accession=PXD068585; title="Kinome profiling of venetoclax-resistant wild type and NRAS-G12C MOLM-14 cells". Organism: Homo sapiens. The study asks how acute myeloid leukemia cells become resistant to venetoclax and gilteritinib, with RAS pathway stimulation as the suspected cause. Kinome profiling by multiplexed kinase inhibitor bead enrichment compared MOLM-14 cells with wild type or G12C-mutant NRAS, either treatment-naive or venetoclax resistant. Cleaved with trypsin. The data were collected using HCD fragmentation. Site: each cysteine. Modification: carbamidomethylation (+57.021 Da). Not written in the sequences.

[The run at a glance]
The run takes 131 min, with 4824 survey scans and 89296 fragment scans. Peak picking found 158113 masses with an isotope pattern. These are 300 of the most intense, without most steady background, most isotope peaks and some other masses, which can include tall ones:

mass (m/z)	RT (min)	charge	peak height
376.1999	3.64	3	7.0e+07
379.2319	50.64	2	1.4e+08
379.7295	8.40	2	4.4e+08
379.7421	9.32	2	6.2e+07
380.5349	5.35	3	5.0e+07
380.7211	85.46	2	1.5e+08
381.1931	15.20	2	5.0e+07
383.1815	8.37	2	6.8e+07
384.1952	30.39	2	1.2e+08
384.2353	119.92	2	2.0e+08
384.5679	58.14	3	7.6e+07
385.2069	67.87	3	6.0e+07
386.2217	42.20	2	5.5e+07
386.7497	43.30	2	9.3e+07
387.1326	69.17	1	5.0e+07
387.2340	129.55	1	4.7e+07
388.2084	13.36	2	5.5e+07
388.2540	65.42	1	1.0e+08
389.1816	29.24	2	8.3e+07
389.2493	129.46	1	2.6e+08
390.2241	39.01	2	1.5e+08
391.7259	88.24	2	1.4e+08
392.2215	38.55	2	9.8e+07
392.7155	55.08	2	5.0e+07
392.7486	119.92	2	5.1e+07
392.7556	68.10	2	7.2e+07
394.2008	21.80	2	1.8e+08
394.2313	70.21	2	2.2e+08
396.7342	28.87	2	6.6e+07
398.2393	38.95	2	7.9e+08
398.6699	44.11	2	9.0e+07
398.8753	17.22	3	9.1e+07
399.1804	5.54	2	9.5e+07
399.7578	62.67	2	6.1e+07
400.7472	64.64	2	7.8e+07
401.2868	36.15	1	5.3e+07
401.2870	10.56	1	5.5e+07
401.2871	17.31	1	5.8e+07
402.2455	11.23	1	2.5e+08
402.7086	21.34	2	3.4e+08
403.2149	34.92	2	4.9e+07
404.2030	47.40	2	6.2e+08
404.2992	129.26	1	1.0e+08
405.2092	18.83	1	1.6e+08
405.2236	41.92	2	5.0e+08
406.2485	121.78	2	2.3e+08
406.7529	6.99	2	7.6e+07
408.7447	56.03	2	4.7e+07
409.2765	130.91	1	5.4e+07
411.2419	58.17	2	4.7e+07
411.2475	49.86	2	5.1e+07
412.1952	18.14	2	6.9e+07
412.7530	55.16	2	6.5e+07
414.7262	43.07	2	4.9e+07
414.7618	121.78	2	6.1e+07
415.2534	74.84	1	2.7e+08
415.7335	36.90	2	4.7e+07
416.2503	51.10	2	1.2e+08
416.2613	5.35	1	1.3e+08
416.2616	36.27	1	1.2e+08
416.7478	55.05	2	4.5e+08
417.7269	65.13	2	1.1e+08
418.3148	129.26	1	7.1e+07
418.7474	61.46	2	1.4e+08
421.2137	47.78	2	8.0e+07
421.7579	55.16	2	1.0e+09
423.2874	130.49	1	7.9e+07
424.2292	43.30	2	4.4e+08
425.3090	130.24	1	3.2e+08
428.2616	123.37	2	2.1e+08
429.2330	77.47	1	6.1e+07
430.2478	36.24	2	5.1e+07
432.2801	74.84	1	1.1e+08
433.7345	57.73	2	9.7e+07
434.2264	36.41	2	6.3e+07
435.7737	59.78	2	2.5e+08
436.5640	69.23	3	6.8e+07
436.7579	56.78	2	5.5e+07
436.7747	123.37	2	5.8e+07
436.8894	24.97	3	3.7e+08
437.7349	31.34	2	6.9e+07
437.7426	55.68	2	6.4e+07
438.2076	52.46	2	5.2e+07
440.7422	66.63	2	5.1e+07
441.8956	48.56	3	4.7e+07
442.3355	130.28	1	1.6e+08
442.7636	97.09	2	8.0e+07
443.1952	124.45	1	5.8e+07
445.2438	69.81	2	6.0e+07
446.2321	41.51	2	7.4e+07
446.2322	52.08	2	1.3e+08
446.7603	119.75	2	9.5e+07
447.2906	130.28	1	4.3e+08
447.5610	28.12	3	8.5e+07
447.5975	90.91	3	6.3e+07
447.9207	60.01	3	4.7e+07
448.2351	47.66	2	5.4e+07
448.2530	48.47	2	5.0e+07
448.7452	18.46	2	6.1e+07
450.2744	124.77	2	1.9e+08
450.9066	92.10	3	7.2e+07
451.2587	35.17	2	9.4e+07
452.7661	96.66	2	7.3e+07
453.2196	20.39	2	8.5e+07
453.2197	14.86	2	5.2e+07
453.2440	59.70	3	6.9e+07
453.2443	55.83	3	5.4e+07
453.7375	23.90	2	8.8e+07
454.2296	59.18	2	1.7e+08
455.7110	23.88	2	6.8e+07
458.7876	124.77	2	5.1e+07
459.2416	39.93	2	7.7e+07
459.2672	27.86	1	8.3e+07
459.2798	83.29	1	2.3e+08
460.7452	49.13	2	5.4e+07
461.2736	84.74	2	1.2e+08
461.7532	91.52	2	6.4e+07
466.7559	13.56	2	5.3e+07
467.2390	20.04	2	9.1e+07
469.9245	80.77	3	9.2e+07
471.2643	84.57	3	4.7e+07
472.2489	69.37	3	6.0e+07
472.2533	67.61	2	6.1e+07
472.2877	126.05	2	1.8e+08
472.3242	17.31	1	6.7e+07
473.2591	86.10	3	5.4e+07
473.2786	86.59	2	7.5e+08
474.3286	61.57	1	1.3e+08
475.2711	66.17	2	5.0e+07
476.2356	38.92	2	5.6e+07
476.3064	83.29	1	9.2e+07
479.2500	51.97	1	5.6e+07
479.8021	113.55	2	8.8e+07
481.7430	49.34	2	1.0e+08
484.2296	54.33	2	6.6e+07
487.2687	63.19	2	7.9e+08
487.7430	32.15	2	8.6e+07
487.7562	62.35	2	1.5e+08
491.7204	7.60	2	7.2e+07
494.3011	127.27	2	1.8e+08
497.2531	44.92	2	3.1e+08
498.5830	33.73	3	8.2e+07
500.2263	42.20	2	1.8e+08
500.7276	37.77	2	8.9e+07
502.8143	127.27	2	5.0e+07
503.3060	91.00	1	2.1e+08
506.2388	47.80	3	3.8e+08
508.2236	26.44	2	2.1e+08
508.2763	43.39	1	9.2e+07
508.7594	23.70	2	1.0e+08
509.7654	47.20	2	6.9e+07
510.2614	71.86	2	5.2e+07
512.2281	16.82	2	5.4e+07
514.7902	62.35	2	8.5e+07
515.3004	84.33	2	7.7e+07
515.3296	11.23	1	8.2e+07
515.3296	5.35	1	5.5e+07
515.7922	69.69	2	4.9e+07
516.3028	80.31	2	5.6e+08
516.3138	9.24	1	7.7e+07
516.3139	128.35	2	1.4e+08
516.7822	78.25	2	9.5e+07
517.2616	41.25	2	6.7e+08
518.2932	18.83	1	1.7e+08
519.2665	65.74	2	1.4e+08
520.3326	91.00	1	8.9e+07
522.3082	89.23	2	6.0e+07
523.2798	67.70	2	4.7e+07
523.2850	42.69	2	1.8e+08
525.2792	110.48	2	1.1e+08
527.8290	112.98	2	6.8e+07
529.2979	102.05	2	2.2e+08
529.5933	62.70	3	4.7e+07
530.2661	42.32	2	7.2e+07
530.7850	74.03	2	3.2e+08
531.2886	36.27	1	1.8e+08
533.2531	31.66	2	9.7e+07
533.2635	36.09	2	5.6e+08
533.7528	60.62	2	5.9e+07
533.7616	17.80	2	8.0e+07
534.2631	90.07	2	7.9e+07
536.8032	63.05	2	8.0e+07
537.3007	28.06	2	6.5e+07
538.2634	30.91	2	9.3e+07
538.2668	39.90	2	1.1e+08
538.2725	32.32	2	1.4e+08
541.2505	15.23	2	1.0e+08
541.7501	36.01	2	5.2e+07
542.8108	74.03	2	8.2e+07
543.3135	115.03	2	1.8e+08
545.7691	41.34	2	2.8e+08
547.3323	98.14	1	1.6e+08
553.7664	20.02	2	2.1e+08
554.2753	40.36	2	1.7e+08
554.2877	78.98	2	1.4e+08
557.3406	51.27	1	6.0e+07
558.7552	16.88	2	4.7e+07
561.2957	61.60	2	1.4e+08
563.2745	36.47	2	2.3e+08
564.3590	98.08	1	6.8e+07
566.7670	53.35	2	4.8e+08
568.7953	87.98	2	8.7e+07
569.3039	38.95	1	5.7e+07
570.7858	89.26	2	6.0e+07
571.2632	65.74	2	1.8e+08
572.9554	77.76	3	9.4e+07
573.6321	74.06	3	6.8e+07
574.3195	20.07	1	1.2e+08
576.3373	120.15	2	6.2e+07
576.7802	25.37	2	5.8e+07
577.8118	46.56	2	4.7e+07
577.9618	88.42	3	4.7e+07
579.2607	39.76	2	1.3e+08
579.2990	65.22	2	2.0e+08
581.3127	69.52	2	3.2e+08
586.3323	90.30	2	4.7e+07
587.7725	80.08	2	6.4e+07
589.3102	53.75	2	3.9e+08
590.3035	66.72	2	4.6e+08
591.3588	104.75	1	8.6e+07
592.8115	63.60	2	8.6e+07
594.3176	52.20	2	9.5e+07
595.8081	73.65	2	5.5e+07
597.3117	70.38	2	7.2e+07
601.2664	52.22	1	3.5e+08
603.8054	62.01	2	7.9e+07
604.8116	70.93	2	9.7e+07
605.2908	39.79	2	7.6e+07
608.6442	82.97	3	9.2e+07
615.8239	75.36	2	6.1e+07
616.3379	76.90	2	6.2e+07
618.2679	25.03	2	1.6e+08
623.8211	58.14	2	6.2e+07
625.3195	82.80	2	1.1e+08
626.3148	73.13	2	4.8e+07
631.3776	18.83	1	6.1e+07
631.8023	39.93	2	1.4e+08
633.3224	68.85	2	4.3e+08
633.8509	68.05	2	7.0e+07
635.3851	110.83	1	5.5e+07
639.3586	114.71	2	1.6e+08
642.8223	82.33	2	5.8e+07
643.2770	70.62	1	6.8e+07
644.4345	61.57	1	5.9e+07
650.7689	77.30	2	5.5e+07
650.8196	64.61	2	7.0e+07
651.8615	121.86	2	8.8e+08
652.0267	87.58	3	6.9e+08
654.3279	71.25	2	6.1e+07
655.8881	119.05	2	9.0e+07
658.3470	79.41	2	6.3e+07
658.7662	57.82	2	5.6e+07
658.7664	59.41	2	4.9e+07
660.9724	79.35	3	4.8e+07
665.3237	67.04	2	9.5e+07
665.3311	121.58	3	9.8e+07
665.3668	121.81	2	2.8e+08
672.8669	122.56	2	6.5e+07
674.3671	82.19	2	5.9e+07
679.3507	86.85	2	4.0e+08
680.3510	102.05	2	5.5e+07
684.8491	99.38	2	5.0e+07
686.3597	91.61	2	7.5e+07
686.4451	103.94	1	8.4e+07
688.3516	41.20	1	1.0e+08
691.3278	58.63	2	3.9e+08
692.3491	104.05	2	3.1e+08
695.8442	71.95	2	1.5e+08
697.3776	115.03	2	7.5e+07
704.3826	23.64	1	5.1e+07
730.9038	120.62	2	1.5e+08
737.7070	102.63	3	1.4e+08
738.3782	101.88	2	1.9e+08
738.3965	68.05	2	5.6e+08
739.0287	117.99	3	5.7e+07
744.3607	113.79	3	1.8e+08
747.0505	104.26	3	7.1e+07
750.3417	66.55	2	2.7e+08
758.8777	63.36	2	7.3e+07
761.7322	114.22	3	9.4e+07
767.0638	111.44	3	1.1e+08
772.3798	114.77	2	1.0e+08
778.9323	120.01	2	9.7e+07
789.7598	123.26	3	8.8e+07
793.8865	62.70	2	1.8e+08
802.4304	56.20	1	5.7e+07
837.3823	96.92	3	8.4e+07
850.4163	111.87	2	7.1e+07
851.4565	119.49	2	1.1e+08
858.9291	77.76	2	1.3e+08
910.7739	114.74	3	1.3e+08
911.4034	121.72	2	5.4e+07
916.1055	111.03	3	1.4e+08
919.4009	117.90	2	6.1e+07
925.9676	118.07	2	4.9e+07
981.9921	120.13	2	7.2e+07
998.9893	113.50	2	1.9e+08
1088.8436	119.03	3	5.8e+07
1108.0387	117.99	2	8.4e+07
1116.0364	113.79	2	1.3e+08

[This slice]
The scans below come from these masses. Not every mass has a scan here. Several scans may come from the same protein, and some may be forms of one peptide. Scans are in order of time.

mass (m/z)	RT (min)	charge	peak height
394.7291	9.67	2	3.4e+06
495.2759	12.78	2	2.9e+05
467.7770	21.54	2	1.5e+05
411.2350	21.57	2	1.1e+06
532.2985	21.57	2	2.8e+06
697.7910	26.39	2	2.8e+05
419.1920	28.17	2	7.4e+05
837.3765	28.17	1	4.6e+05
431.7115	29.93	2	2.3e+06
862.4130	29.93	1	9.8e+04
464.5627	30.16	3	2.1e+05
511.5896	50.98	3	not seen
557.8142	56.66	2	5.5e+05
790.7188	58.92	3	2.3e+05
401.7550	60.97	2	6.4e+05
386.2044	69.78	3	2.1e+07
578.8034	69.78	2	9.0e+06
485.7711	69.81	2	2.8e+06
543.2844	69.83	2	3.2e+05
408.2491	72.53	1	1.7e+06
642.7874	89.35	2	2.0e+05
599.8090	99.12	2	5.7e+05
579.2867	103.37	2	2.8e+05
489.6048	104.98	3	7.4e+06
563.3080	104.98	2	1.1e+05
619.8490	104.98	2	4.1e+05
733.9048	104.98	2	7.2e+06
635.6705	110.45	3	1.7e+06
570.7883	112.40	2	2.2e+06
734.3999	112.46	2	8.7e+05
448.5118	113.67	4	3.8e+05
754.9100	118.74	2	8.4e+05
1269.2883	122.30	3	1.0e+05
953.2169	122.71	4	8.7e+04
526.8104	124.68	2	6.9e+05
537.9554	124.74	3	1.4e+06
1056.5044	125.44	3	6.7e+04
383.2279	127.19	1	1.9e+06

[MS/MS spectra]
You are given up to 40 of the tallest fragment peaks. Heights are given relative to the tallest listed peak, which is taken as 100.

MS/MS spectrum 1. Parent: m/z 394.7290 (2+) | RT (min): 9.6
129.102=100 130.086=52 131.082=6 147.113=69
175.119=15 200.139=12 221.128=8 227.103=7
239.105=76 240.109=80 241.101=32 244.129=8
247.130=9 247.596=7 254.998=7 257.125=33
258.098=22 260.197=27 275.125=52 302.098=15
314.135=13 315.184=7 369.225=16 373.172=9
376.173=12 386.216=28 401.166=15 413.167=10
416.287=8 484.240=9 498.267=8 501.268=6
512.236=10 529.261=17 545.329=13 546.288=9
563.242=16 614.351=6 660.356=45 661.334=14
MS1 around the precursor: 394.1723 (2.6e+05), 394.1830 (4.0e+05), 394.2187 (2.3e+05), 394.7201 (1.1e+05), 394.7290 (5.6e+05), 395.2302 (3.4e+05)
Assignments: 129.10 [y1-H2O], 130.09 [y1-NH3], 147.11 [y1], 227.10 [b2-NH3], 244.13 [b2], 260.20 [y2], 302.10 [internal DEG], 373.17 [b3], 386.22 [precursor-NH3 2+], 401.17 [internal DEGV], 413.17 [b4-NH3], 416.29 [y4], 501.27 [a5], 512.24 [b5-NH3], 529.26 [b5], 545.33 [y5], 660.36 [y6]
Match: KDEGVLK (confidence 99%)

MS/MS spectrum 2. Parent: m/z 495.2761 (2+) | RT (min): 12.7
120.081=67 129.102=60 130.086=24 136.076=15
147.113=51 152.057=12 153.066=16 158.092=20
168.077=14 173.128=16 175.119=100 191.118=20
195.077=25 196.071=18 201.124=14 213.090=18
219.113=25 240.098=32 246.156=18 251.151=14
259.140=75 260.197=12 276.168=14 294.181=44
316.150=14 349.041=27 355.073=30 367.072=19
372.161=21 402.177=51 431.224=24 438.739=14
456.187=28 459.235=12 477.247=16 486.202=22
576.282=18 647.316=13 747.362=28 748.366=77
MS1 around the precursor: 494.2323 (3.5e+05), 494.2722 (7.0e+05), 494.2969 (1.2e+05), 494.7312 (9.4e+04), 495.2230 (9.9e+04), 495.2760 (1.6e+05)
Assignments: none
Match: no peptide assigned

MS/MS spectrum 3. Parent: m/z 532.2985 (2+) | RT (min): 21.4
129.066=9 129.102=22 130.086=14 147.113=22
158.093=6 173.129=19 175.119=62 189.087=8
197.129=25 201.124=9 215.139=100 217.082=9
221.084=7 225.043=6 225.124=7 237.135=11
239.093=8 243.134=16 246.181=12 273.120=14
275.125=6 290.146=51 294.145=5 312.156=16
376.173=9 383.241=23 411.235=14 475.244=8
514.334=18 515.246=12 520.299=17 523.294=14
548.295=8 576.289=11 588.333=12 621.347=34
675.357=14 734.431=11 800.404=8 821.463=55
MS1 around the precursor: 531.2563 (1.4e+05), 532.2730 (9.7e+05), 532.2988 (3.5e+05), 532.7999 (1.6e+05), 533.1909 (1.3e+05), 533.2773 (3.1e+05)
Assignments: 129.10 [y1-H2O], 130.09 [y1-NH3], 147.11 [y1], 173.13 [internal IS-CO], 201.12 [internal IS], 215.14 [a2], 225.12 [b2-H2O], 237.14 [internal HV], 243.13 [b2], 246.18 [y2], 275.13 [internal HH], 312.16 [b3-H2O], 376.17 [internal THH], 383.24 [y3], 411.24 [y7 2+], 475.24 [internal THHV], 520.30 [y4], 523.29 [precursor-H2O 2+], 621.35 [y5], 734.43 [y6], 800.40 [b7-H2O], 821.46 [y7]
Match: EISITHHVK (confidence 99%)

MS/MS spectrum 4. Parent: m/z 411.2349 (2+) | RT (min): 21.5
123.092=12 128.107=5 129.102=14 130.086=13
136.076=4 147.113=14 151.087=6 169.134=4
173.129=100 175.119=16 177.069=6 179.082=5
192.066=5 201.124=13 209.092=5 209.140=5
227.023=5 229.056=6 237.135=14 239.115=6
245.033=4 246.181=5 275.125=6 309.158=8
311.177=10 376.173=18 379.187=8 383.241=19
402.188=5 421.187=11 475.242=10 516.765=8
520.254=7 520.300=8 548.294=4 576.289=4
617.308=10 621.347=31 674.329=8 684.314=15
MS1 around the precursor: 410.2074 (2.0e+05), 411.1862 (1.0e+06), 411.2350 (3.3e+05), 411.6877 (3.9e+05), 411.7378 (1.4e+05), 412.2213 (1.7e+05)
Relative to scan 3, the neutral mass is about 242.13 Da lighter. The two peak together, so the shorter may have broken off the longer in the ion source. The peaks in common include scan 3's y1, y2, y3, y4 and y5.
Assignments: 129.10 [y1-H2O], 130.09 [y1-NH3], 147.11 [y1], 173.13 [a2], 201.12 [b2], 209.14 [internal HV-CO], 237.14 [internal HV], 239.12 [internal TH], 246.18 [y2], 275.13 [internal HH], 311.18 [y5 2+], 376.17 [internal THH], 383.24 [y3], 475.24 [internal THHV], 520.30 [y4], 548.29 [a5], 576.29 [b5], 621.35 [y5]
Match: SITHHVK (confidence 99%)

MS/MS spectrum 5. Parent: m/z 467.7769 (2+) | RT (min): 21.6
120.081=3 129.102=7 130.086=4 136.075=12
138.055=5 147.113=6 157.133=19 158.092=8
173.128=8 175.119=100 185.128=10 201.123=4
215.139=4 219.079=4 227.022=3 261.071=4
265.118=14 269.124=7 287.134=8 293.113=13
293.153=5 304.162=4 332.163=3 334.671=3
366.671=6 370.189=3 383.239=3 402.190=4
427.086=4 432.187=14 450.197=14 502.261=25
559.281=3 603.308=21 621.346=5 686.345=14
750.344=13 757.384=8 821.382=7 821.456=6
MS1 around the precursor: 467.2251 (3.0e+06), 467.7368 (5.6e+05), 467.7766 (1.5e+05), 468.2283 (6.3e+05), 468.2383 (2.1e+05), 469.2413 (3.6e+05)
Compared with scan 4, this peptide measures about 113.08 Da heavier. The two peak together, so the shorter may have broken off the longer in the ion source. Shared peaks include scan 4's y1, y3 and y5.
Assignments: 129.10 [y1-H2O], 130.09 [y1-NH3], 147.11 [y1], 173.13 [a2], 201.12 [b2], 383.24 [y3], 621.35 [y5], 821.46 [y7]
Match: ISITHHVK (confidence 80%) / other (confidence 20%)

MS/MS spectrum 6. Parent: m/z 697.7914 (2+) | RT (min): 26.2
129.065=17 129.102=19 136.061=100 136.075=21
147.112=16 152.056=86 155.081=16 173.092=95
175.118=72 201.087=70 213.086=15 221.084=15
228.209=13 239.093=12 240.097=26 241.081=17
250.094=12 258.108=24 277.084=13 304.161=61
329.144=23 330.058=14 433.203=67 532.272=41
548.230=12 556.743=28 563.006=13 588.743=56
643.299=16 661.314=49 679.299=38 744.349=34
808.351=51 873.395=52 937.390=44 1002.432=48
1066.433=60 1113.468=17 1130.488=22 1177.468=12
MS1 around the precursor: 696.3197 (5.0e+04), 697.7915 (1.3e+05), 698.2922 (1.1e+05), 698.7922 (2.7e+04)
Assignments: 173.09 [a2], 175.12 [y1], 201.09 [b2], 240.10 [internal EQ-H2O], 258.11 [internal EQ], 277.08 [internal EM(+15.99)], 304.16 [y2], 329.14 [b3], 433.20 [y3], 532.27 [y4], 588.74 [y9-H2O 2+], 643.30 [y5-H2O], 661.31 [y5], 744.35 [y6-CH4SO], 808.35 [y6], 873.40 [y7-CH4SO], 937.39 [y7], 1002.43 [y8-CH4SO], 1066.43 [y8], 1130.49 [y9-CH4SO], 1177.47 [y9-NH3]
Match: AEQEEM(+15.99)EVEER (confidence 99%)

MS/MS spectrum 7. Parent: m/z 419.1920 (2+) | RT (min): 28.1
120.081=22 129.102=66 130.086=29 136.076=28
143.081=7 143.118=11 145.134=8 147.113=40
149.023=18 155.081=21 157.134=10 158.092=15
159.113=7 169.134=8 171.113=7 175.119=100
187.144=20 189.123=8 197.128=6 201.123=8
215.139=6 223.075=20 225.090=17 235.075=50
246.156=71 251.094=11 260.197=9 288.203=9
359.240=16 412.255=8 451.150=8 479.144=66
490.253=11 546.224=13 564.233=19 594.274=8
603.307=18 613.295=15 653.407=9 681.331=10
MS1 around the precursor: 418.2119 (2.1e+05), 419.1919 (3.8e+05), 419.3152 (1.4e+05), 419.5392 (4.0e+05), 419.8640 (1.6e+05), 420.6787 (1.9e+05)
Assignments: 158.09 [y1-NH3], 175.12 [y1], 235.08 [a2], 288.20 [y2], 359.24 [y3], 451.15 [a4], 479.14 [b4]
Match: DM(+15.99)ESALR (confidence 85%) / other (confidence 15%)

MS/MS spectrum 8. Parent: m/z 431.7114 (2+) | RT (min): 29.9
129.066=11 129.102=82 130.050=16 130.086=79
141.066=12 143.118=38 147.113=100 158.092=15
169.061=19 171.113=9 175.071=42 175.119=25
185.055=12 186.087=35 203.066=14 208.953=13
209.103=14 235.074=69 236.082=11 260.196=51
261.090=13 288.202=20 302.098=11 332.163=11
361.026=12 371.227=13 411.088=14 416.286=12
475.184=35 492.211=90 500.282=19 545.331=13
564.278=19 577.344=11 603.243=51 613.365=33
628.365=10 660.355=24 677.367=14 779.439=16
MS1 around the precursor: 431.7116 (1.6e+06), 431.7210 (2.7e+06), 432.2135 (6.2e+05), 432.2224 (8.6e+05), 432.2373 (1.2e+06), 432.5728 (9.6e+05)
Assignments: 129.10 [y1-H2O], 130.09 [y1-NH3], 147.11 [y1], 175.07 [a2], 185.06 [b2-H2O], 203.07 [b2], 260.20 [y2], 302.10 [internal DEG], 416.29 [y4], 545.33 [y5], 660.36 [y6]
Match: DSDEGVLK (confidence 99%)

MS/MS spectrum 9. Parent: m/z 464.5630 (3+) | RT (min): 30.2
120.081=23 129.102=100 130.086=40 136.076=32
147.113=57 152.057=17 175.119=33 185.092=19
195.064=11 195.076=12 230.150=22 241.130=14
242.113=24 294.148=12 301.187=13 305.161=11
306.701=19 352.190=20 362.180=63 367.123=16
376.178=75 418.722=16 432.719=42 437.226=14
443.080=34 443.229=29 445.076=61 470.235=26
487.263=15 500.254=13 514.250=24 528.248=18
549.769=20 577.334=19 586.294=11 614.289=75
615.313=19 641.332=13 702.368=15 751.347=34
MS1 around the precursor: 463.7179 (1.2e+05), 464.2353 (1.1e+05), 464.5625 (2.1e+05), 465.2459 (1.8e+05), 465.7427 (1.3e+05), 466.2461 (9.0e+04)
Assignments: 129.10 [y1-H2O], 130.09 [y1-NH3], 136.08 [Imm-Y], 147.11 [y1], 230.15 [y2-CH4SO], 241.13 [b2-NH3], 294.15 [y2], 301.19 [y3-CH4SO], 376.18 [b7 2+], 432.72 [b8 2+], 443.23 [precursor-CH4SO 3+], 470.24 [b4], 514.25 [b9 2+], 528.25 [y4], 549.77 [b10 2+], 577.33 [y5-CH4SO], 586.29 [a6], 614.29 [b6], 641.33 [y5], 751.35 [b7]
Match: TRPDSGHLYAM(+15.99)K (confidence 99%)

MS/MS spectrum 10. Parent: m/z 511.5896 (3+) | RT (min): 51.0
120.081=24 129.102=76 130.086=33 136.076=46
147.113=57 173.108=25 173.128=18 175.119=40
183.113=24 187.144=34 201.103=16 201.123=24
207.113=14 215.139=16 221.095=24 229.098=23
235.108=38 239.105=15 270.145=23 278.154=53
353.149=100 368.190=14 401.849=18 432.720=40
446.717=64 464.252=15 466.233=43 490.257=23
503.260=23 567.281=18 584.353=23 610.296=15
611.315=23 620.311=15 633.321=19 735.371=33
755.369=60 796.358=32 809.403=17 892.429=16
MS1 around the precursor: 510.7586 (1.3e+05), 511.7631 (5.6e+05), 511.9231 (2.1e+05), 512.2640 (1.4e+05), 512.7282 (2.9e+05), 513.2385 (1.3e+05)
Assignments: 129.10 [y1-H2O], 130.09 [y1-NH3], 136.08 [Imm-Y], 147.11 [y1], 215.14 [a2], 446.72 [b8 2+], 464.25 [y4-CH4SO], 490.26 [precursor-CH4SO 3+], 503.26 [b9 2+], 611.32 [b5], 620.31 [b11 2+], 755.37 [b7], 892.43 [b8]
Match: (+42.01)-VTRPDSGHLYAM(+15.99)K (confidence 50%) / other (confidence 50%)

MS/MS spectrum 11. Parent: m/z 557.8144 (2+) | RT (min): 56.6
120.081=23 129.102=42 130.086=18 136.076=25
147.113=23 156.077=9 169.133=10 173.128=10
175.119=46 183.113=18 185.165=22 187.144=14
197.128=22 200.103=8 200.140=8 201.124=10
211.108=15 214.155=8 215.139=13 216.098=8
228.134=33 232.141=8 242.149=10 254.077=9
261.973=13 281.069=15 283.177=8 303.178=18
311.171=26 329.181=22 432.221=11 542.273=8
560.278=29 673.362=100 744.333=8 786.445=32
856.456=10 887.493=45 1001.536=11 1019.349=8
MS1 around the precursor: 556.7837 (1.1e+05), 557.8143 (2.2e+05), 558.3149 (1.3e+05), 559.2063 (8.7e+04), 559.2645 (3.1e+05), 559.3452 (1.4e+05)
Assignments: 175.12 [y1], 187.14 [internal TI-CO], 197.13 [internal TI-H2O], 200.14 [a2], 211.11 [b2-NH3], 214.16 [internal LQ-CO], 215.14 [internal TI], 216.10 [internal NT], 228.13 [b2], 242.15 [internal LQ], 303.18 [y2], 311.17 [b3-H2O], 329.18 [b3], 432.22 [y3], 542.27 [y4-H2O], 560.28 [y4], 673.36 [y5], 786.45 [y6], 887.49 [y7], 1001.54 [y8]
Match: LNTILQEQR (confidence 99%)

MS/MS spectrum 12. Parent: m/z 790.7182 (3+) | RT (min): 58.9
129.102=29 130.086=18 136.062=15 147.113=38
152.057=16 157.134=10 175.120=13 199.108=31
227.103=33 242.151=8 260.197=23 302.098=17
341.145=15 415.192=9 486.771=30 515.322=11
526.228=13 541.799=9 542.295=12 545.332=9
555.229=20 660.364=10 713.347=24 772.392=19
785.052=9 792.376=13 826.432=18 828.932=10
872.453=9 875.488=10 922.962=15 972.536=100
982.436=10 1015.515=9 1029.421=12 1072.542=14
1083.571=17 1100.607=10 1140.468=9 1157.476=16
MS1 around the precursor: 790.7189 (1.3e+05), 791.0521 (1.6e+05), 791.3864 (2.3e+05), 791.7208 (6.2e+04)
Relative to scan 1, this peptide measures about 1581.69 Da heavier. Shared peaks include scan 1's y1, y2, y5 and y6.
Assignments: 129.10 [y1-H2O], 130.09 [y1-NH3], 147.11 [y1], 199.11 [a2], 227.10 [b2], 242.15 [internal LQ], 260.20 [y2], 302.10 [internal DEG], 341.15 [b3], 486.77 [y9 2+], 526.23 [b5], 541.80 [y10-H2O 2+], 542.30 [y10-NH3 2+], 545.33 [y5], 660.36 [y6], 785.05 [precursor-NH3 3+], 828.93 [y16 2+], 872.45 [y17 2+], 875.49 [y8], 922.96 [y18 2+], 972.54 [y9], 1015.52 [y20 2+], 1029.42 [b10], 1072.54 [y21 2+], 1083.57 [y10-NH3], 1100.61 [y10], 1157.48 [b12]
Match: PENGQTSGEEAGLQPSKDEGVLK (confidence 99%)

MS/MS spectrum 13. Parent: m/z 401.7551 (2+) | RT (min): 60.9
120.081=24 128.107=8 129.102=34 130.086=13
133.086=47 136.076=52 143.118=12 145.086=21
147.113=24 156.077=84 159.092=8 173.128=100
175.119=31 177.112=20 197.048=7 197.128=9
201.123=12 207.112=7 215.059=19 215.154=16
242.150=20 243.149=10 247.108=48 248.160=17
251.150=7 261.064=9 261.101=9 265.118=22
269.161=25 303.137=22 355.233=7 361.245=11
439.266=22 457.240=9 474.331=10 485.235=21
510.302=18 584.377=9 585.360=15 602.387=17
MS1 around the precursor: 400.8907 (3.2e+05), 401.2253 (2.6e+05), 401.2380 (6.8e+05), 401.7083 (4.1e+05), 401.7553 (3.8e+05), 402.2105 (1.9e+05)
Assignments: 129.10 [y1-H2O], 130.09 [y1-NH3], 147.11 [y1], 173.13 [a2], 201.12 [b2], 248.16 [y2], 355.23 [internal LQL], 361.25 [y3], 474.33 [y4], 584.38 [y5-H2O], 585.36 [y5-NH3], 602.39 [y5]
Match: SLQLLTK (confidence 95%)

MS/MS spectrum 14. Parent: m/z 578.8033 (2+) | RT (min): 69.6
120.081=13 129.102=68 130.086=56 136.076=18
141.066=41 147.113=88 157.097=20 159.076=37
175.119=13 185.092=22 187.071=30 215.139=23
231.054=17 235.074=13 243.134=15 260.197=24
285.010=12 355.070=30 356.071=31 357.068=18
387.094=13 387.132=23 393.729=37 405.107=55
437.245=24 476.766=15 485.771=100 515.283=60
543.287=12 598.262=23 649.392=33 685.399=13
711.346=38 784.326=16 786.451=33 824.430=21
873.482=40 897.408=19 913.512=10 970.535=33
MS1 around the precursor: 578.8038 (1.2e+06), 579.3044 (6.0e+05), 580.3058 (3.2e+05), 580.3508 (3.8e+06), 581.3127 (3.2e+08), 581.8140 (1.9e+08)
Assignments: 120.08 [Imm-F], 129.10 [y1-H2O], 130.09 [y1-NH3], 147.11 [y1], 157.10 [internal PS-CO], 159.08 [a2], 185.09 [internal PS], 187.07 [b2], 215.14 [internal EL-CO], 243.13 [internal EL], 260.20 [y2], 393.73 [y6 2+], 437.25 [y7 2+], 476.77 [y8-H2O 2+], 485.77 [y8 2+], 543.29 [y9 2+], 598.26 [internal PSHFE], 649.39 [y5], 711.35 [internal PSHFEL], 784.33 [b7], 786.45 [y6], 873.48 [y7], 897.41 [b8], 970.54 [y8]
Match: ADPSHFELLK (confidence 99%)

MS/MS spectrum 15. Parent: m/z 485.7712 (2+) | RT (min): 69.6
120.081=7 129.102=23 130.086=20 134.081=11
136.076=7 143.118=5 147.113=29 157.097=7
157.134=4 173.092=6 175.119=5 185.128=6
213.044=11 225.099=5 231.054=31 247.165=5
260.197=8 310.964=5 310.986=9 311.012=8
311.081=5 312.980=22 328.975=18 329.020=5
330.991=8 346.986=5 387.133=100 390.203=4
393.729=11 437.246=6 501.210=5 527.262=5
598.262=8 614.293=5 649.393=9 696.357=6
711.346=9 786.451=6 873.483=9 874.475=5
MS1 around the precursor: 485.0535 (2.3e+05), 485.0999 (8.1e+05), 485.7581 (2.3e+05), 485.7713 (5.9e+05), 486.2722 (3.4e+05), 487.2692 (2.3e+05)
Against scan 14, the neutral mass is about 186.06 Da lighter. The two peak together, so the shorter may have broken off the longer in the ion source. Shared peaks include that scan's y1, y2, y5, y6, y6 2+, y7 and y7 2+. Moved by the same mass: that scan's b7 to 598.26 (b5 here), b8 to 711.35 (b6 here).
Assignments: 120.08 [Imm-F], 129.10 [y1-H2O], 130.09 [y1-NH3], 147.11 [y1], 157.10 [a2], 260.20 [y2], 390.20 [internal FEL], 393.73 [y6 2+], 437.25 [y7 2+], 501.21 [internal SHFE], 527.26 [internal HFEL], 598.26 [b5], 649.39 [y5], 711.35 [b6], 786.45 [y6], 873.48 [y7]
Match: PSHFELLK (confidence 99%)

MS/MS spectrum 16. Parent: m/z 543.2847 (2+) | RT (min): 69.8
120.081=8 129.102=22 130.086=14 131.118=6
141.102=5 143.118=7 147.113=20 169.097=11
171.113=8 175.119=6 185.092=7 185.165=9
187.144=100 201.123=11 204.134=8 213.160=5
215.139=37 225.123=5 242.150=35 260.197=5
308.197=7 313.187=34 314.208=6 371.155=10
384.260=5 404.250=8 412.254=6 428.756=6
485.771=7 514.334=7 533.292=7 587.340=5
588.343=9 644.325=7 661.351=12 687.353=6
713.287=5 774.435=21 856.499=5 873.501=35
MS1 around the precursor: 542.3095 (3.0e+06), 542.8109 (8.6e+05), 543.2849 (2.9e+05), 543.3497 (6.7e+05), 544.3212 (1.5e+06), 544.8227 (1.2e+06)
Relative to scan 14, this peptide measures about 71.04 Da lighter. The peaks in common include that scan's y1, y2 and y8 2+. Shifted by that mass: that scan's b7 to 713.29 (b6 here).
Assignments: 120.08 [Imm-F], 129.10 [y1-H2O], 130.09 [y1-NH3], 147.11 [y1], 185.09 [a2], 260.20 [y2], 485.77 [y8 2+], 713.29 [b6]
Match: DPSHFELLK (confidence 85%) / other (confidence 15%)

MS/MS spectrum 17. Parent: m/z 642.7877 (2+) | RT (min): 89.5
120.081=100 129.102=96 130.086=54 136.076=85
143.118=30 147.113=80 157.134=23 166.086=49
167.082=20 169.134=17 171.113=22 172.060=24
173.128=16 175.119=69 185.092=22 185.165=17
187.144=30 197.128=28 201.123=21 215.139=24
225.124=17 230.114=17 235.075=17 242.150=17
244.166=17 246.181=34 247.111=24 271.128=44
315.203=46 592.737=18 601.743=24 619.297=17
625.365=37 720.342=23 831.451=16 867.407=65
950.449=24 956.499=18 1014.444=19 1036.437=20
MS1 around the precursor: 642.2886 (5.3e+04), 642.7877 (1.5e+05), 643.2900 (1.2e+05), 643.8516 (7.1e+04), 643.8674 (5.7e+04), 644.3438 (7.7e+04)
Assignments: 120.08 [Imm-F], 129.10 [y1-H2O], 130.09 [y1-NH3], 147.11 [y1], 172.06 [b1], 246.18 [y2], 271.13 [b2], 619.30 [y5], 720.34 [y6], 867.41 [y7], 950.45 [y8-CH4SO], 1014.44 [y8]
Match: (+42.01)-EVM(+15.99)FTEEDVK (confidence 90%)

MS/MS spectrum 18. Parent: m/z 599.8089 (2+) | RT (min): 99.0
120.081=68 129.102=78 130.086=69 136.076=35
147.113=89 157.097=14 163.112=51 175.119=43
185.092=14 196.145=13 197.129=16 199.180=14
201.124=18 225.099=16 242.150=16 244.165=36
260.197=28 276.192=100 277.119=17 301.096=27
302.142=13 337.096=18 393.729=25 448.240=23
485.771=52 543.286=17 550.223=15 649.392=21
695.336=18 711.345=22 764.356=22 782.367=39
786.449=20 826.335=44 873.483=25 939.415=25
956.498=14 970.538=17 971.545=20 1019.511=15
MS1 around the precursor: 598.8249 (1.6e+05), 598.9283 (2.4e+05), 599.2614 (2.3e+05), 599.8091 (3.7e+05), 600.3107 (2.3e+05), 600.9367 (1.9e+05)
Against scan 14, the neutral mass is about 42.01 Da heavier. Recurring here: that scan's y2, y5, y6, y6 2+, y7, y8, y8 2+ and y9 2+. Moved by the same mass: that scan's b7 to 826.34, b8 to 939.42.
Assignments: 120.08 [Imm-F], 129.10 [y1-H2O], 130.09 [y1-NH3], 147.11 [y1], 157.10 [internal PS-CO], 185.09 [internal PS], 225.10 [internal SH], 260.20 [y2], 277.12 [internal FE], 393.73 [y6 2+], 485.77 [y8 2+], 543.29 [y9 2+], 550.22 [b5], 649.39 [y5], 711.35 [internal PSHFEL], 786.45 [y6], 826.34 [b7], 873.48 [y7], 939.42 [b8], 970.54 [y8], 971.55 [y8 13C]
Match: (+42.01)-ADPSHFELLK (confidence 85%) / other (confidence 15%)

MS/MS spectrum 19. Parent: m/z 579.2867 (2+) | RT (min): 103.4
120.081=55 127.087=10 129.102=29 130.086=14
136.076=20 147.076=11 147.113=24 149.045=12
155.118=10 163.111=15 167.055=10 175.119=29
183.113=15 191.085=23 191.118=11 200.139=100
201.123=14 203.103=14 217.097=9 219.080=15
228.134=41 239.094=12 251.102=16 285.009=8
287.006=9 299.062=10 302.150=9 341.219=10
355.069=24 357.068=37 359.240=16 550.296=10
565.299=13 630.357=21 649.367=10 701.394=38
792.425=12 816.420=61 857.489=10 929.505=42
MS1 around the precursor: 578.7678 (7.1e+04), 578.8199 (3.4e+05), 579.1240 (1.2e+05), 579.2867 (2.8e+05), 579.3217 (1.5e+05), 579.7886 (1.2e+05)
Assignments: 120.08 [Imm-F], 129.10 [y1-H2O], 130.09 [y1-NH3], 147.11 [y1], 191.09 [a2], 219.08 [b2], 302.15 [b3-CH4SO], 565.30 [y5], 792.43 [y7]
Match: M(+15.99)AFNIAEAFK (confidence 90%)

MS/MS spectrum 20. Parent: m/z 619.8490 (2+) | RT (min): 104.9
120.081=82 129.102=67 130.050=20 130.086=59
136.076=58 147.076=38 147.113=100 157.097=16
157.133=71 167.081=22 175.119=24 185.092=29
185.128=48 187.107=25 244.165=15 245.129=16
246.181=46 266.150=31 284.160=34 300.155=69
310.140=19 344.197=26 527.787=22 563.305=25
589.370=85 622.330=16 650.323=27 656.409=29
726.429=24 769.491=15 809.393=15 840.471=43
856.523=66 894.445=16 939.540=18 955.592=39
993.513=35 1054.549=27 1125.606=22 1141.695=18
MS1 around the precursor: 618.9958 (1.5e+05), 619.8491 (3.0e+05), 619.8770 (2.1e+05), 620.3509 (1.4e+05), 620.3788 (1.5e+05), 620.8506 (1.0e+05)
Assignments: 120.08 [Imm-F], 129.10 [y1-H2O], 130.09 [y1-NH3], 147.11 [y1], 157.13 [a2], 185.13 [b2], 245.13 [internal PF], 246.18 [y2], 300.16 [b3], 344.20 [internal PFV], 527.79 [y9 2+], 563.31 [y10 2+], 589.37 [y5], 622.33 [a6], 650.32 [b6], 726.43 [y6], 840.47 [y7], 894.45 [b8], 939.54 [y8], 993.51 [b9], 1125.61 [y10]
Match: LADVNHPFVVK (confidence 99%)

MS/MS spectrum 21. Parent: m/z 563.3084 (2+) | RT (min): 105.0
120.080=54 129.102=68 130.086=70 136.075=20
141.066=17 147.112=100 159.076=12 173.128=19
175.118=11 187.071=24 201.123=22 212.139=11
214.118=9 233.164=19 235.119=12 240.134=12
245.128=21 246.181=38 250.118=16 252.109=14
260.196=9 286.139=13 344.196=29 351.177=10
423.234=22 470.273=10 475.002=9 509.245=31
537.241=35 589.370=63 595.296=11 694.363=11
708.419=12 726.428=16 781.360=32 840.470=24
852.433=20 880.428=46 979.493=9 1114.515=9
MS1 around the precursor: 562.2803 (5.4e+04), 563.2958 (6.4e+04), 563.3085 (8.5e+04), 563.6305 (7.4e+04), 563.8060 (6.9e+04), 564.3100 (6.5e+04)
Compared with scan 20, this peptide measures about 113.08 Da lighter. The two peak together, so the shorter may have broken off the longer in the ion source. Recurring here: that scan's y1, y2, y5, y6 and y7. Moved by the same mass: scan 20's b3 to 187.07 (b2 here), b6 to 537.24 (b5 here), b8 to 781.36 (b7 here), b9 to 880.43 (b8 here).
Assignments: 120.08 [Imm-F], 129.10 [y1-H2O], 130.09 [y1-NH3], 147.11 [y1], 159.08 [a2], 187.07 [b2], 214.12 [internal VN], 235.12 [internal HP], 245.13 [internal PF], 246.18 [y2], 252.11 [internal NH], 286.14 [b3], 344.20 [internal PFV], 351.18 [internal VNH], 470.27 [y8 2+], 509.25 [a5], 537.24 [b5], 589.37 [y5], 726.43 [y6], 781.36 [b7], 840.47 [y7], 852.43 [a8], 880.43 [b8], 979.49 [b9]
Match: ADVNHPFVVK (confidence 99%)

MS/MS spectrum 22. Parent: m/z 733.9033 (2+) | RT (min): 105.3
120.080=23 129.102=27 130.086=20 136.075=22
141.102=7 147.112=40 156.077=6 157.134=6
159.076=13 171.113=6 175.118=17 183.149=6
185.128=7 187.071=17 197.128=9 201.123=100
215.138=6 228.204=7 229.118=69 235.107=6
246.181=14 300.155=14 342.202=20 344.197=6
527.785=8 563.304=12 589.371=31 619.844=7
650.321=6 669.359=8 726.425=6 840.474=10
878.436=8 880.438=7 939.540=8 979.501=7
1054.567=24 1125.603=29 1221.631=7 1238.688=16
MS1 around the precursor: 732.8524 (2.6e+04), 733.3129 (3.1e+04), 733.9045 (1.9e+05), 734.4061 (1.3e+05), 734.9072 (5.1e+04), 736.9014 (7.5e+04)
Relative to scan 20, this peptide measures about 228.11 Da heavier. The two peak together, so the shorter may have broken off the longer in the ion source. Recurring here: scan 20's y2, y5, y6, y7, y8, y9 2+, y10 and y10 2+. Shifted by that mass: that scan's b6 to 878.44 (b8 here), b9 to 1221.63 (b11 here).
Assignments: 120.08 [Imm-F], 129.10 [y1-H2O], 130.09 [y1-NH3], 147.11 [y1], 157.13 [internal LA-CO], 159.08 [internal AD-CO], 185.13 [internal LA], 187.07 [internal AD], 201.12 [a2], 229.12 [b2], 246.18 [y2], 300.16 [internal LAD], 342.20 [b3], 344.20 [internal PFV], 527.79 [y9 2+], 563.30 [y10 2+], 589.37 [y5], 619.84 [y11 2+], 726.43 [y6], 840.47 [y7], 878.44 [b8], 939.54 [y8], 1054.57 [y9], 1125.60 [y10], 1221.63 [b11], 1238.69 [y11]
Match: DILADVNHPFVVK (confidence 99%)

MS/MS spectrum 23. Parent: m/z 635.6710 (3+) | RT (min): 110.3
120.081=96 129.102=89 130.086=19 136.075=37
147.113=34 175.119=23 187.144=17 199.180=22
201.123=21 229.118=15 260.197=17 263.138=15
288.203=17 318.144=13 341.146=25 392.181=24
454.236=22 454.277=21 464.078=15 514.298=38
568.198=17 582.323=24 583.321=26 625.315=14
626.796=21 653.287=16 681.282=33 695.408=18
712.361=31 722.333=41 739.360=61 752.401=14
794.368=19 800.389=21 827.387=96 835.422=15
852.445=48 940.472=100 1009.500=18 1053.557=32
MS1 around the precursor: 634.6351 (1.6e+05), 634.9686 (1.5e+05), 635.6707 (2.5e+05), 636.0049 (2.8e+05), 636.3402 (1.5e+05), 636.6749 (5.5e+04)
Assignments: 129.10 [y1-H2O], 130.09 [y1-NH3], 147.11 [y1], 201.12 [internal LD-CO], 229.12 [internal LD], 260.20 [y2], 341.15 [internal PEN], 454.28 [y4], 583.32 [y5], 625.32 [b5], 712.36 [y6], 722.33 [b6-NH3], 739.36 [b6], 827.39 [y7], 835.42 [b7-NH3], 852.45 [b7], 940.47 [y8], 1053.56 [y9]
Match: (+42.01)-DLKPENILLDEEGHIK (confidence 50%) / other (confidence 50%)

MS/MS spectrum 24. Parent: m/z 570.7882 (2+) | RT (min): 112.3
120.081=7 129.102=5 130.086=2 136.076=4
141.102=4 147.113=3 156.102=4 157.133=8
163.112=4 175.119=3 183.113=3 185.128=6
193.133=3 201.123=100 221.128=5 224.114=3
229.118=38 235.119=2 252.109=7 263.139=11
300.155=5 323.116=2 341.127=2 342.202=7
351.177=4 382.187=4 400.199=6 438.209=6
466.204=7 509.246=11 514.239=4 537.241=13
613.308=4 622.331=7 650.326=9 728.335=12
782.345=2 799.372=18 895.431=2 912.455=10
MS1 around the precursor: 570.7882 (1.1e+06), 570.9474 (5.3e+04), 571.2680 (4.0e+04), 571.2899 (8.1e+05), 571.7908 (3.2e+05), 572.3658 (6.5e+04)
Compared with scan 22, the neutral mass is about 326.23 Da lighter. The peaks in common include scan 22's b2 and b3. Shifted by that mass: scan 22's y5 to 263.14 (y2 here), y6 to 400.20 (y3 here), y7 to 514.24 (y4 here), y8 to 613.31 (y5 here), y9 to 728.34 (y6 here).
Assignments: 120.08 [Imm-F], 157.13 [internal LA-CO], 185.13 [internal LA], 201.12 [a2], 224.11 [internal NH-CO], 229.12 [b2], 235.12 [internal HP], 252.11 [internal NH], 263.14 [y2], 300.16 [internal LAD], 342.20 [b3], 351.18 [internal VNH], 382.19 [y3-H2O], 400.20 [y3], 466.20 [internal DVNH], 514.24 [y4], 613.31 [y5], 728.34 [y6], 782.35 [y7-NH3], 799.37 [y7], 895.43 [y8-NH3], 912.46 [y8]
Match: DILADVNHPF (confidence 99%)

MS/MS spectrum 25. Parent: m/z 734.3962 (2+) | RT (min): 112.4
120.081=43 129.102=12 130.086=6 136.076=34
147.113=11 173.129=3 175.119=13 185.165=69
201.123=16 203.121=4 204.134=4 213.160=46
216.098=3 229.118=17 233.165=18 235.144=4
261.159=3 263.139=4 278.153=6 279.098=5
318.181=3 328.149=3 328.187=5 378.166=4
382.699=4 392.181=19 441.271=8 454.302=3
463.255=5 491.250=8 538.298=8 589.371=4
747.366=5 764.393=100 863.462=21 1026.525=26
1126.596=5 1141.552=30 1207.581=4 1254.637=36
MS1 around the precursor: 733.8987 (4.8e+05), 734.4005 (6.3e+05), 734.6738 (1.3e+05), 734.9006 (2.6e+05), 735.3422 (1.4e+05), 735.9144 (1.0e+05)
Assignments: 120.08 [Imm-F], 129.10 [y1-H2O], 130.09 [y1-NH3], 147.11 [y1], 201.12 [a2], 229.12 [b2], 589.37 [y5], 1126.60 [y10]
Match: DILADVN(+0.98)HPFVVK (confidence 30%) / other (confidence 70%)

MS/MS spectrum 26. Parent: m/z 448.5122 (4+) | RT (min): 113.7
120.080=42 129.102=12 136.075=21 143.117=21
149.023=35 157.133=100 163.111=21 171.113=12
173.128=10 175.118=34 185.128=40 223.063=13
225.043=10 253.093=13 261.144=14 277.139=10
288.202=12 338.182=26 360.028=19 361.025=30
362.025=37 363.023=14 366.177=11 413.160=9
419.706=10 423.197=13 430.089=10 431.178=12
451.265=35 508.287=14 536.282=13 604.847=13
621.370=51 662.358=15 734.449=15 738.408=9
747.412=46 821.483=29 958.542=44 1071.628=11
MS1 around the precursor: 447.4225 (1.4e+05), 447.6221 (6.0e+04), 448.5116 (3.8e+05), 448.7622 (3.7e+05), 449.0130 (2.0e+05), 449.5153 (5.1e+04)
Assignments: 136.08 [Imm-Y], 143.12 [internal LG-CO], 157.13 [a2], 171.11 [internal LG], 175.12 [y1], 185.13 [b2], 253.09 [internal DH], 338.18 [y2], 366.18 [internal LDH], 423.20 [internal GLDH], 451.27 [y3], 604.85 [y10 2+], 621.37 [y5], 662.36 [y11 2+], 734.45 [y6], 738.41 [y13-H2O 2+], 747.41 [y13 2+], 821.48 [y7], 958.54 [y8], 1071.63 [y9]
Match: LALGLDHLHSLGIIYR (confidence 99%)

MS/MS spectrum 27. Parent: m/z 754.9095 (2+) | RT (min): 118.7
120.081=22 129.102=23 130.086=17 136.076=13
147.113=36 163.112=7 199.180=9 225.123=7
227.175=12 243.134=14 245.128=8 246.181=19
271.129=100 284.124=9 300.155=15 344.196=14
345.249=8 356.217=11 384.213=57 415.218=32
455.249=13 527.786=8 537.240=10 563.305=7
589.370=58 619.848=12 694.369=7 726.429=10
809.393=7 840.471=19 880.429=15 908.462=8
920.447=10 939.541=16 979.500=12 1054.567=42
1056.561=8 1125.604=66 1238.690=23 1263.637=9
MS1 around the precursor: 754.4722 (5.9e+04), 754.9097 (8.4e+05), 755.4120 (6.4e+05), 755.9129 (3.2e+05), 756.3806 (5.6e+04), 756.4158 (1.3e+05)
Compared with scan 22, this peptide measures about 42.01 Da heavier. The peaks in common include that scan's y7, y8, y9, y9 2+, y10, y10 2+, y11 and y11 2+. Shifted by that mass: that scan's b2 to 271.13, b3 to 384.21, b8 to 920.45, b11 to 1263.64.
Assignments: 120.08 [Imm-F], 129.10 [y1-H2O], 130.09 [y1-NH3], 147.11 [y1], 199.18 [internal IL-CO], 227.18 [internal IL], 243.13 [a2], 245.13 [internal PF], 246.18 [y2], 271.13 [b2], 300.16 [internal LAD], 344.20 [internal PFV], 345.25 [y3], 356.22 [a3], 384.21 [b3], 455.25 [b4], 527.79 [y9 2+], 563.31 [y10 2+], 589.37 [y5], 619.85 [y11 2+], 726.43 [y6], 840.47 [y7], 920.45 [b8], 939.54 [y8], 1054.57 [y9], 1125.60 [y10], 1238.69 [y11], 1263.64 [b11]
Match: (+42.01)-DILADVNHPFVVK (confidence 85%) / other (confidence 15%)

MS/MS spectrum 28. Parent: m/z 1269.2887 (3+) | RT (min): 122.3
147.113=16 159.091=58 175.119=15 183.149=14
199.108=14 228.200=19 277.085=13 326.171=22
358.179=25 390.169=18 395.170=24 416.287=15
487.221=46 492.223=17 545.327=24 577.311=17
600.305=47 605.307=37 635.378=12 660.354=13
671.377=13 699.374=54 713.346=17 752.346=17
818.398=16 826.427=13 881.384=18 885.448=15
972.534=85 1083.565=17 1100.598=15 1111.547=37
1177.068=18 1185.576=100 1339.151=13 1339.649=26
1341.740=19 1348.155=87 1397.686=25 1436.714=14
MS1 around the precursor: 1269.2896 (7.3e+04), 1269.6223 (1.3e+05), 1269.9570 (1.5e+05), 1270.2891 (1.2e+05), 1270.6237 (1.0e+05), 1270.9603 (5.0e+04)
Against scan 12, this peptide measures about 1435.71 Da heavier. Recurring here: scan 12's y1, y5, y6, y9 and y10.
Assignments: 147.11 [y1], 159.09 [Imm-W], 199.11 [a2], 277.09 [internal M(+15.99)E], 326.17 [internal PLD], 358.18 [internal PLM(+15.99)], 390.17 [internal LM(+15.99)E], 395.17 [b3-H2O], 416.29 [y4], 487.22 [internal PLM(+15.99)E], 492.22 [b4-H2O], 545.33 [y5], 600.31 [internal PLM(+15.99)EL], 605.31 [b5-H2O], 660.35 [y6], 671.38 [y13 2+], 699.37 [internal PLM(+15.99)ELV], 752.35 [b6-H2O], 881.38 [b7-H2O], 972.53 [y9], 1083.57 [y10-NH3], 1100.60 [y10], 1111.55 [b9], 1177.07 [y23-NH3 2+], 1185.58 [y23 2+], 1339.15 [y26-H2O 2+], 1339.65 [y26-NH3 2+], 1341.74 [y13], 1348.16 [y26 2+], 1397.69 [y27 2+], 1436.71 [b12]
Match: EPWPLM(+15.99)ELVPLDPENGQTSGEEAGLQPSKDEGVLK (confidence 90%)

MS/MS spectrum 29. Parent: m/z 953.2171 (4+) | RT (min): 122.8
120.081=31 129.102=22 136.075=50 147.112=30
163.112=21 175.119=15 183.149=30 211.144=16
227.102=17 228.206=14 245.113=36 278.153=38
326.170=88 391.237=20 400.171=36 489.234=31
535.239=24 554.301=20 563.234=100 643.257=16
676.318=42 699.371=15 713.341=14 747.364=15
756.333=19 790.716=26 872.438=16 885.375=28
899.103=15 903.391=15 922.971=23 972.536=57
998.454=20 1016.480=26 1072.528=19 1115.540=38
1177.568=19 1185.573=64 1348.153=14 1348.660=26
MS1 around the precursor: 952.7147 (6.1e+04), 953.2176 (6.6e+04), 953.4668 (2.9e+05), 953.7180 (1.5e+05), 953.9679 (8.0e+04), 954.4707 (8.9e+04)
Assignments: 129.10 [y1-H2O], 147.11 [y1], 227.10 [b2], 326.17 [internal PLD], 489.23 [internal M(+15.99)ELV], 699.37 [internal PLM(+15.99)ELV], 756.33 [b6-H2O], 790.72 [y23 3+], 872.44 [y17 2+], 885.38 [b7-H2O], 899.10 [y26 3+], 903.39 [b7], 922.97 [y18 2+], 972.54 [y9], 998.45 [b8-H2O], 1016.48 [b8], 1072.53 [y21 2+], 1115.54 [b9], 1185.57 [y23 2+], 1348.15 [y26 2+], 1348.66 [y26 2+ 13C]
Match: EPW(+3.99)PLM(+15.99)ELVPLDPENGQTSGEEAGLQPSKDEGVLK (confidence 35%) / other (confidence 65%)

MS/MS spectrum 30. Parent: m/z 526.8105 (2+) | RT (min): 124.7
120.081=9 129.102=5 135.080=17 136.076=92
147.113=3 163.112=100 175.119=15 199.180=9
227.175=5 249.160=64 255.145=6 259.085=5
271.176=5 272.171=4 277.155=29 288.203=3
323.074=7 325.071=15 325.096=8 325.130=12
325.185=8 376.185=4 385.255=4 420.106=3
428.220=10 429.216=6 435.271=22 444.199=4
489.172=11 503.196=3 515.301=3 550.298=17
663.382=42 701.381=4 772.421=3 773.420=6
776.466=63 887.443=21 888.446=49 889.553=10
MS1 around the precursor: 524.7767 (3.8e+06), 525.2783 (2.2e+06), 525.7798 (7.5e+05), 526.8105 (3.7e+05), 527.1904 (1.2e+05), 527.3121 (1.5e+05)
Assignments: 120.08 [Imm-F], 136.08 [Imm-Y], 175.12 [y1], 199.18 [internal LI-CO], 227.18 [internal LI], 249.16 [a2], 271.18 [y2-NH3], 277.16 [b2], 288.20 [y2], 376.19 [internal LDF], 435.27 [y3], 550.30 [y4], 663.38 [y5], 776.47 [y6], 889.55 [y7]
Match: YLILDFLR (confidence 99%)

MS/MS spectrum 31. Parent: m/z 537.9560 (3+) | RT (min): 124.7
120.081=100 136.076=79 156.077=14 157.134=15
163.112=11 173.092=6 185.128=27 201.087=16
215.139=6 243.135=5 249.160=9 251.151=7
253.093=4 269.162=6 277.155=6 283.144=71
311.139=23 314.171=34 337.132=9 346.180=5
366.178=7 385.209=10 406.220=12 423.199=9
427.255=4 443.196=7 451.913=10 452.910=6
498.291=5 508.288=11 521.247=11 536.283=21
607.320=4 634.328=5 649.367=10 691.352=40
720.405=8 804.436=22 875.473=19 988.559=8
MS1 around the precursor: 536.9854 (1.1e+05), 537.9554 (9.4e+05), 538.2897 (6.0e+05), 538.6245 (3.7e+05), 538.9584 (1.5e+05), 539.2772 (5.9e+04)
Assignments: 120.08 [Imm-F], 136.08 [Imm-Y], 156.08 [y1], 157.13 [internal LA-CO], 173.09 [internal AE-CO], 185.13 [internal LA], 201.09 [internal AE], 215.14 [internal EL-CO], 243.14 [internal EL], 249.16 [internal YL-CO], 251.15 [y2-H2O], 253.09 [internal DH], 269.16 [y2], 277.16 [internal YL], 283.14 [a2], 311.14 [b2], 314.17 [internal LAE], 346.18 [y6 2+], 366.18 [internal LDH], 385.21 [internal AELA], 406.22 [y3], 423.20 [internal GLDH], 427.26 [internal LAEL], 521.25 [y4], 634.33 [y5], 691.35 [y6], 804.44 [y7], 875.47 [y8], 988.56 [y9]
Match: FYLAELALGLDHLH (confidence 99%)

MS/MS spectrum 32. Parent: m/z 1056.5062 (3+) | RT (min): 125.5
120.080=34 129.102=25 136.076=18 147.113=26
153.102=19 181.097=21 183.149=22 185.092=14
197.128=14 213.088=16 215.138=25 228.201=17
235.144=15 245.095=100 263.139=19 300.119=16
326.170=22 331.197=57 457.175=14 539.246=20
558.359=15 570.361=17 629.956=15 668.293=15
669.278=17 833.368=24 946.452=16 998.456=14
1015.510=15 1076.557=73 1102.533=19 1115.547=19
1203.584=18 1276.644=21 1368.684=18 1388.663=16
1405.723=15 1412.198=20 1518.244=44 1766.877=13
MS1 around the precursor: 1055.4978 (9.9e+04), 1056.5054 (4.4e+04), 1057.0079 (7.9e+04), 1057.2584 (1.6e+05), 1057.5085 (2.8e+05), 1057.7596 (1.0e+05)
Assignments: 129.10 [y1-H2O], 147.11 [y1], 331.20 [y3], 1015.51 [y10], 1102.53 [y11], 1203.58 [y12], 1388.66 [y14]
Match: EPWPLM(+15.99)ELVPLDPEN(+0.98)GQTSGEEAGLQPSK selected as M+2 (confidence 60%) / other (confidence 40%)

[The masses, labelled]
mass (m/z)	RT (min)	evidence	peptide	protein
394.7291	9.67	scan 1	KDEGVLK	RPS6KA1
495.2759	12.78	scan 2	no label	-
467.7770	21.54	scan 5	ISITHHVK (uncertain)	RPS6KA1, if the peptide is right
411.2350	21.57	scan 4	SITHHVK	RPS6KA1
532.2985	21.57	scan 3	EISITHHVK	RPS6KA1
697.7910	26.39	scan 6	AEQEEM(+15.99)EVEER	PIP4K2B
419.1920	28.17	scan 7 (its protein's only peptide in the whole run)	DM(+15.99)ESALR	CASP4 (rests on one peptide)
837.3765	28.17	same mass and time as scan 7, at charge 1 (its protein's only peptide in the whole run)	DM(+15.99)ESALR	CASP4 (rests on one peptide)
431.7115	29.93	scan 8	DSDEGVLK	a variant or close relative of RPS6KA1
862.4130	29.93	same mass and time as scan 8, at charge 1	DSDEGVLK	a variant or close relative of RPS6KA1
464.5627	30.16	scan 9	TRPDSGHLYAM(+15.99)K	RPS6KA1
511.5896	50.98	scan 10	(+42.01)-VTRPDSGHLYAM(+15.99)K (only a guess)	RPS6KA1, if the peptide is right
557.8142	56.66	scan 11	LNTILQEQR	TRIM13
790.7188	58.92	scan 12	PENGQTSGEEAGLQPSKDEGVLK	RPS6KA1
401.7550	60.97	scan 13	SLQLLTK	TRIM13 (or a close relative)
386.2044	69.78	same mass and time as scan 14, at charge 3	ADPSHFELLK	RPS6KA1
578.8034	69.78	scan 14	ADPSHFELLK	RPS6KA1
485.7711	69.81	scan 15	PSHFELLK	RPS6KA1
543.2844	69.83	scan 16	DPSHFELLK	RPS6KA1
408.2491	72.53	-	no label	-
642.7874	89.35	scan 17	(+42.01)-EVM(+15.99)FTEEDVK	RPS6KA1 (or a close relative)
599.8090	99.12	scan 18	(+42.01)-ADPSHFELLK	RPS6KA1
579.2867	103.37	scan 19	M(+15.99)AFNIAEAFK	TRIM13
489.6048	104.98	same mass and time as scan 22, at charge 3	DILADVNHPFVVK	RPS6KA1
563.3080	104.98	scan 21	ADVNHPFVVK	RPS6KA1
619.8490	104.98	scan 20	LADVNHPFVVK	RPS6KA1
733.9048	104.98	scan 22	DILADVNHPFVVK	RPS6KA1
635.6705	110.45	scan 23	(+42.01)-DLKPENILLDEEGHIK (uncertain)	RPS6KA1 (or a close relative), if the peptide is right
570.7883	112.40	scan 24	DILADVNHPF	RPS6KA1
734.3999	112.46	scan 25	DILADVN(+0.98)HPFVVK (only a guess)	RPS6KA1, if the peptide is right
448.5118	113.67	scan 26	LALGLDHLHSLGIIYR	RPS6KA1
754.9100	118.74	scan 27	(+42.01)-DILADVNHPFVVK	RPS6KA1
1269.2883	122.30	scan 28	EPWPLM(+15.99)ELVPLDPENGQTSGEEAGLQPSKDEGVLK	RPS6KA1
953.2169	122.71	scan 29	EPW(+3.99)PLM(+15.99)ELVPLDPENGQTSGEEAGLQPSKDEGVLK (only a guess)	RPS6KA1, if the peptide is right
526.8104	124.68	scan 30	YLILDFLR	RPS6KA1 (or a close relative)
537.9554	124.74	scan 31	FYLAELALGLDHLH	RPS6KA1
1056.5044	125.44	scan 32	EPWPLM(+15.99)ELVPLDPEN(+0.98)GQTSGEEAGLQPSK selected as M+2 (uncertain)	RPS6KA1, if the peptide is right
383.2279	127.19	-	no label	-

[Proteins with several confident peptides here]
- Scans 1, 3, 4, 8, 9, 12, 14, 15, 16, 17, 18, 20, 21, 22, 24, 26, 27, 28, 30 and 31: 18 peptides of Ribosomal protein S6 kinase alpha-1 (RPS6KA1, Q15418) or of its close relatives. Scans 5, 10, 23, 25, 29 and 32 may belong here too.
- Scans 11, 13 and 19: 3 peptides of E3 ubiquitin-protein ligase TRIM13 (TRIM13, O60858). These scans cover residues 171-177 and 222-240 of its 407 residues. 1 of the peptides could also come from a close relative.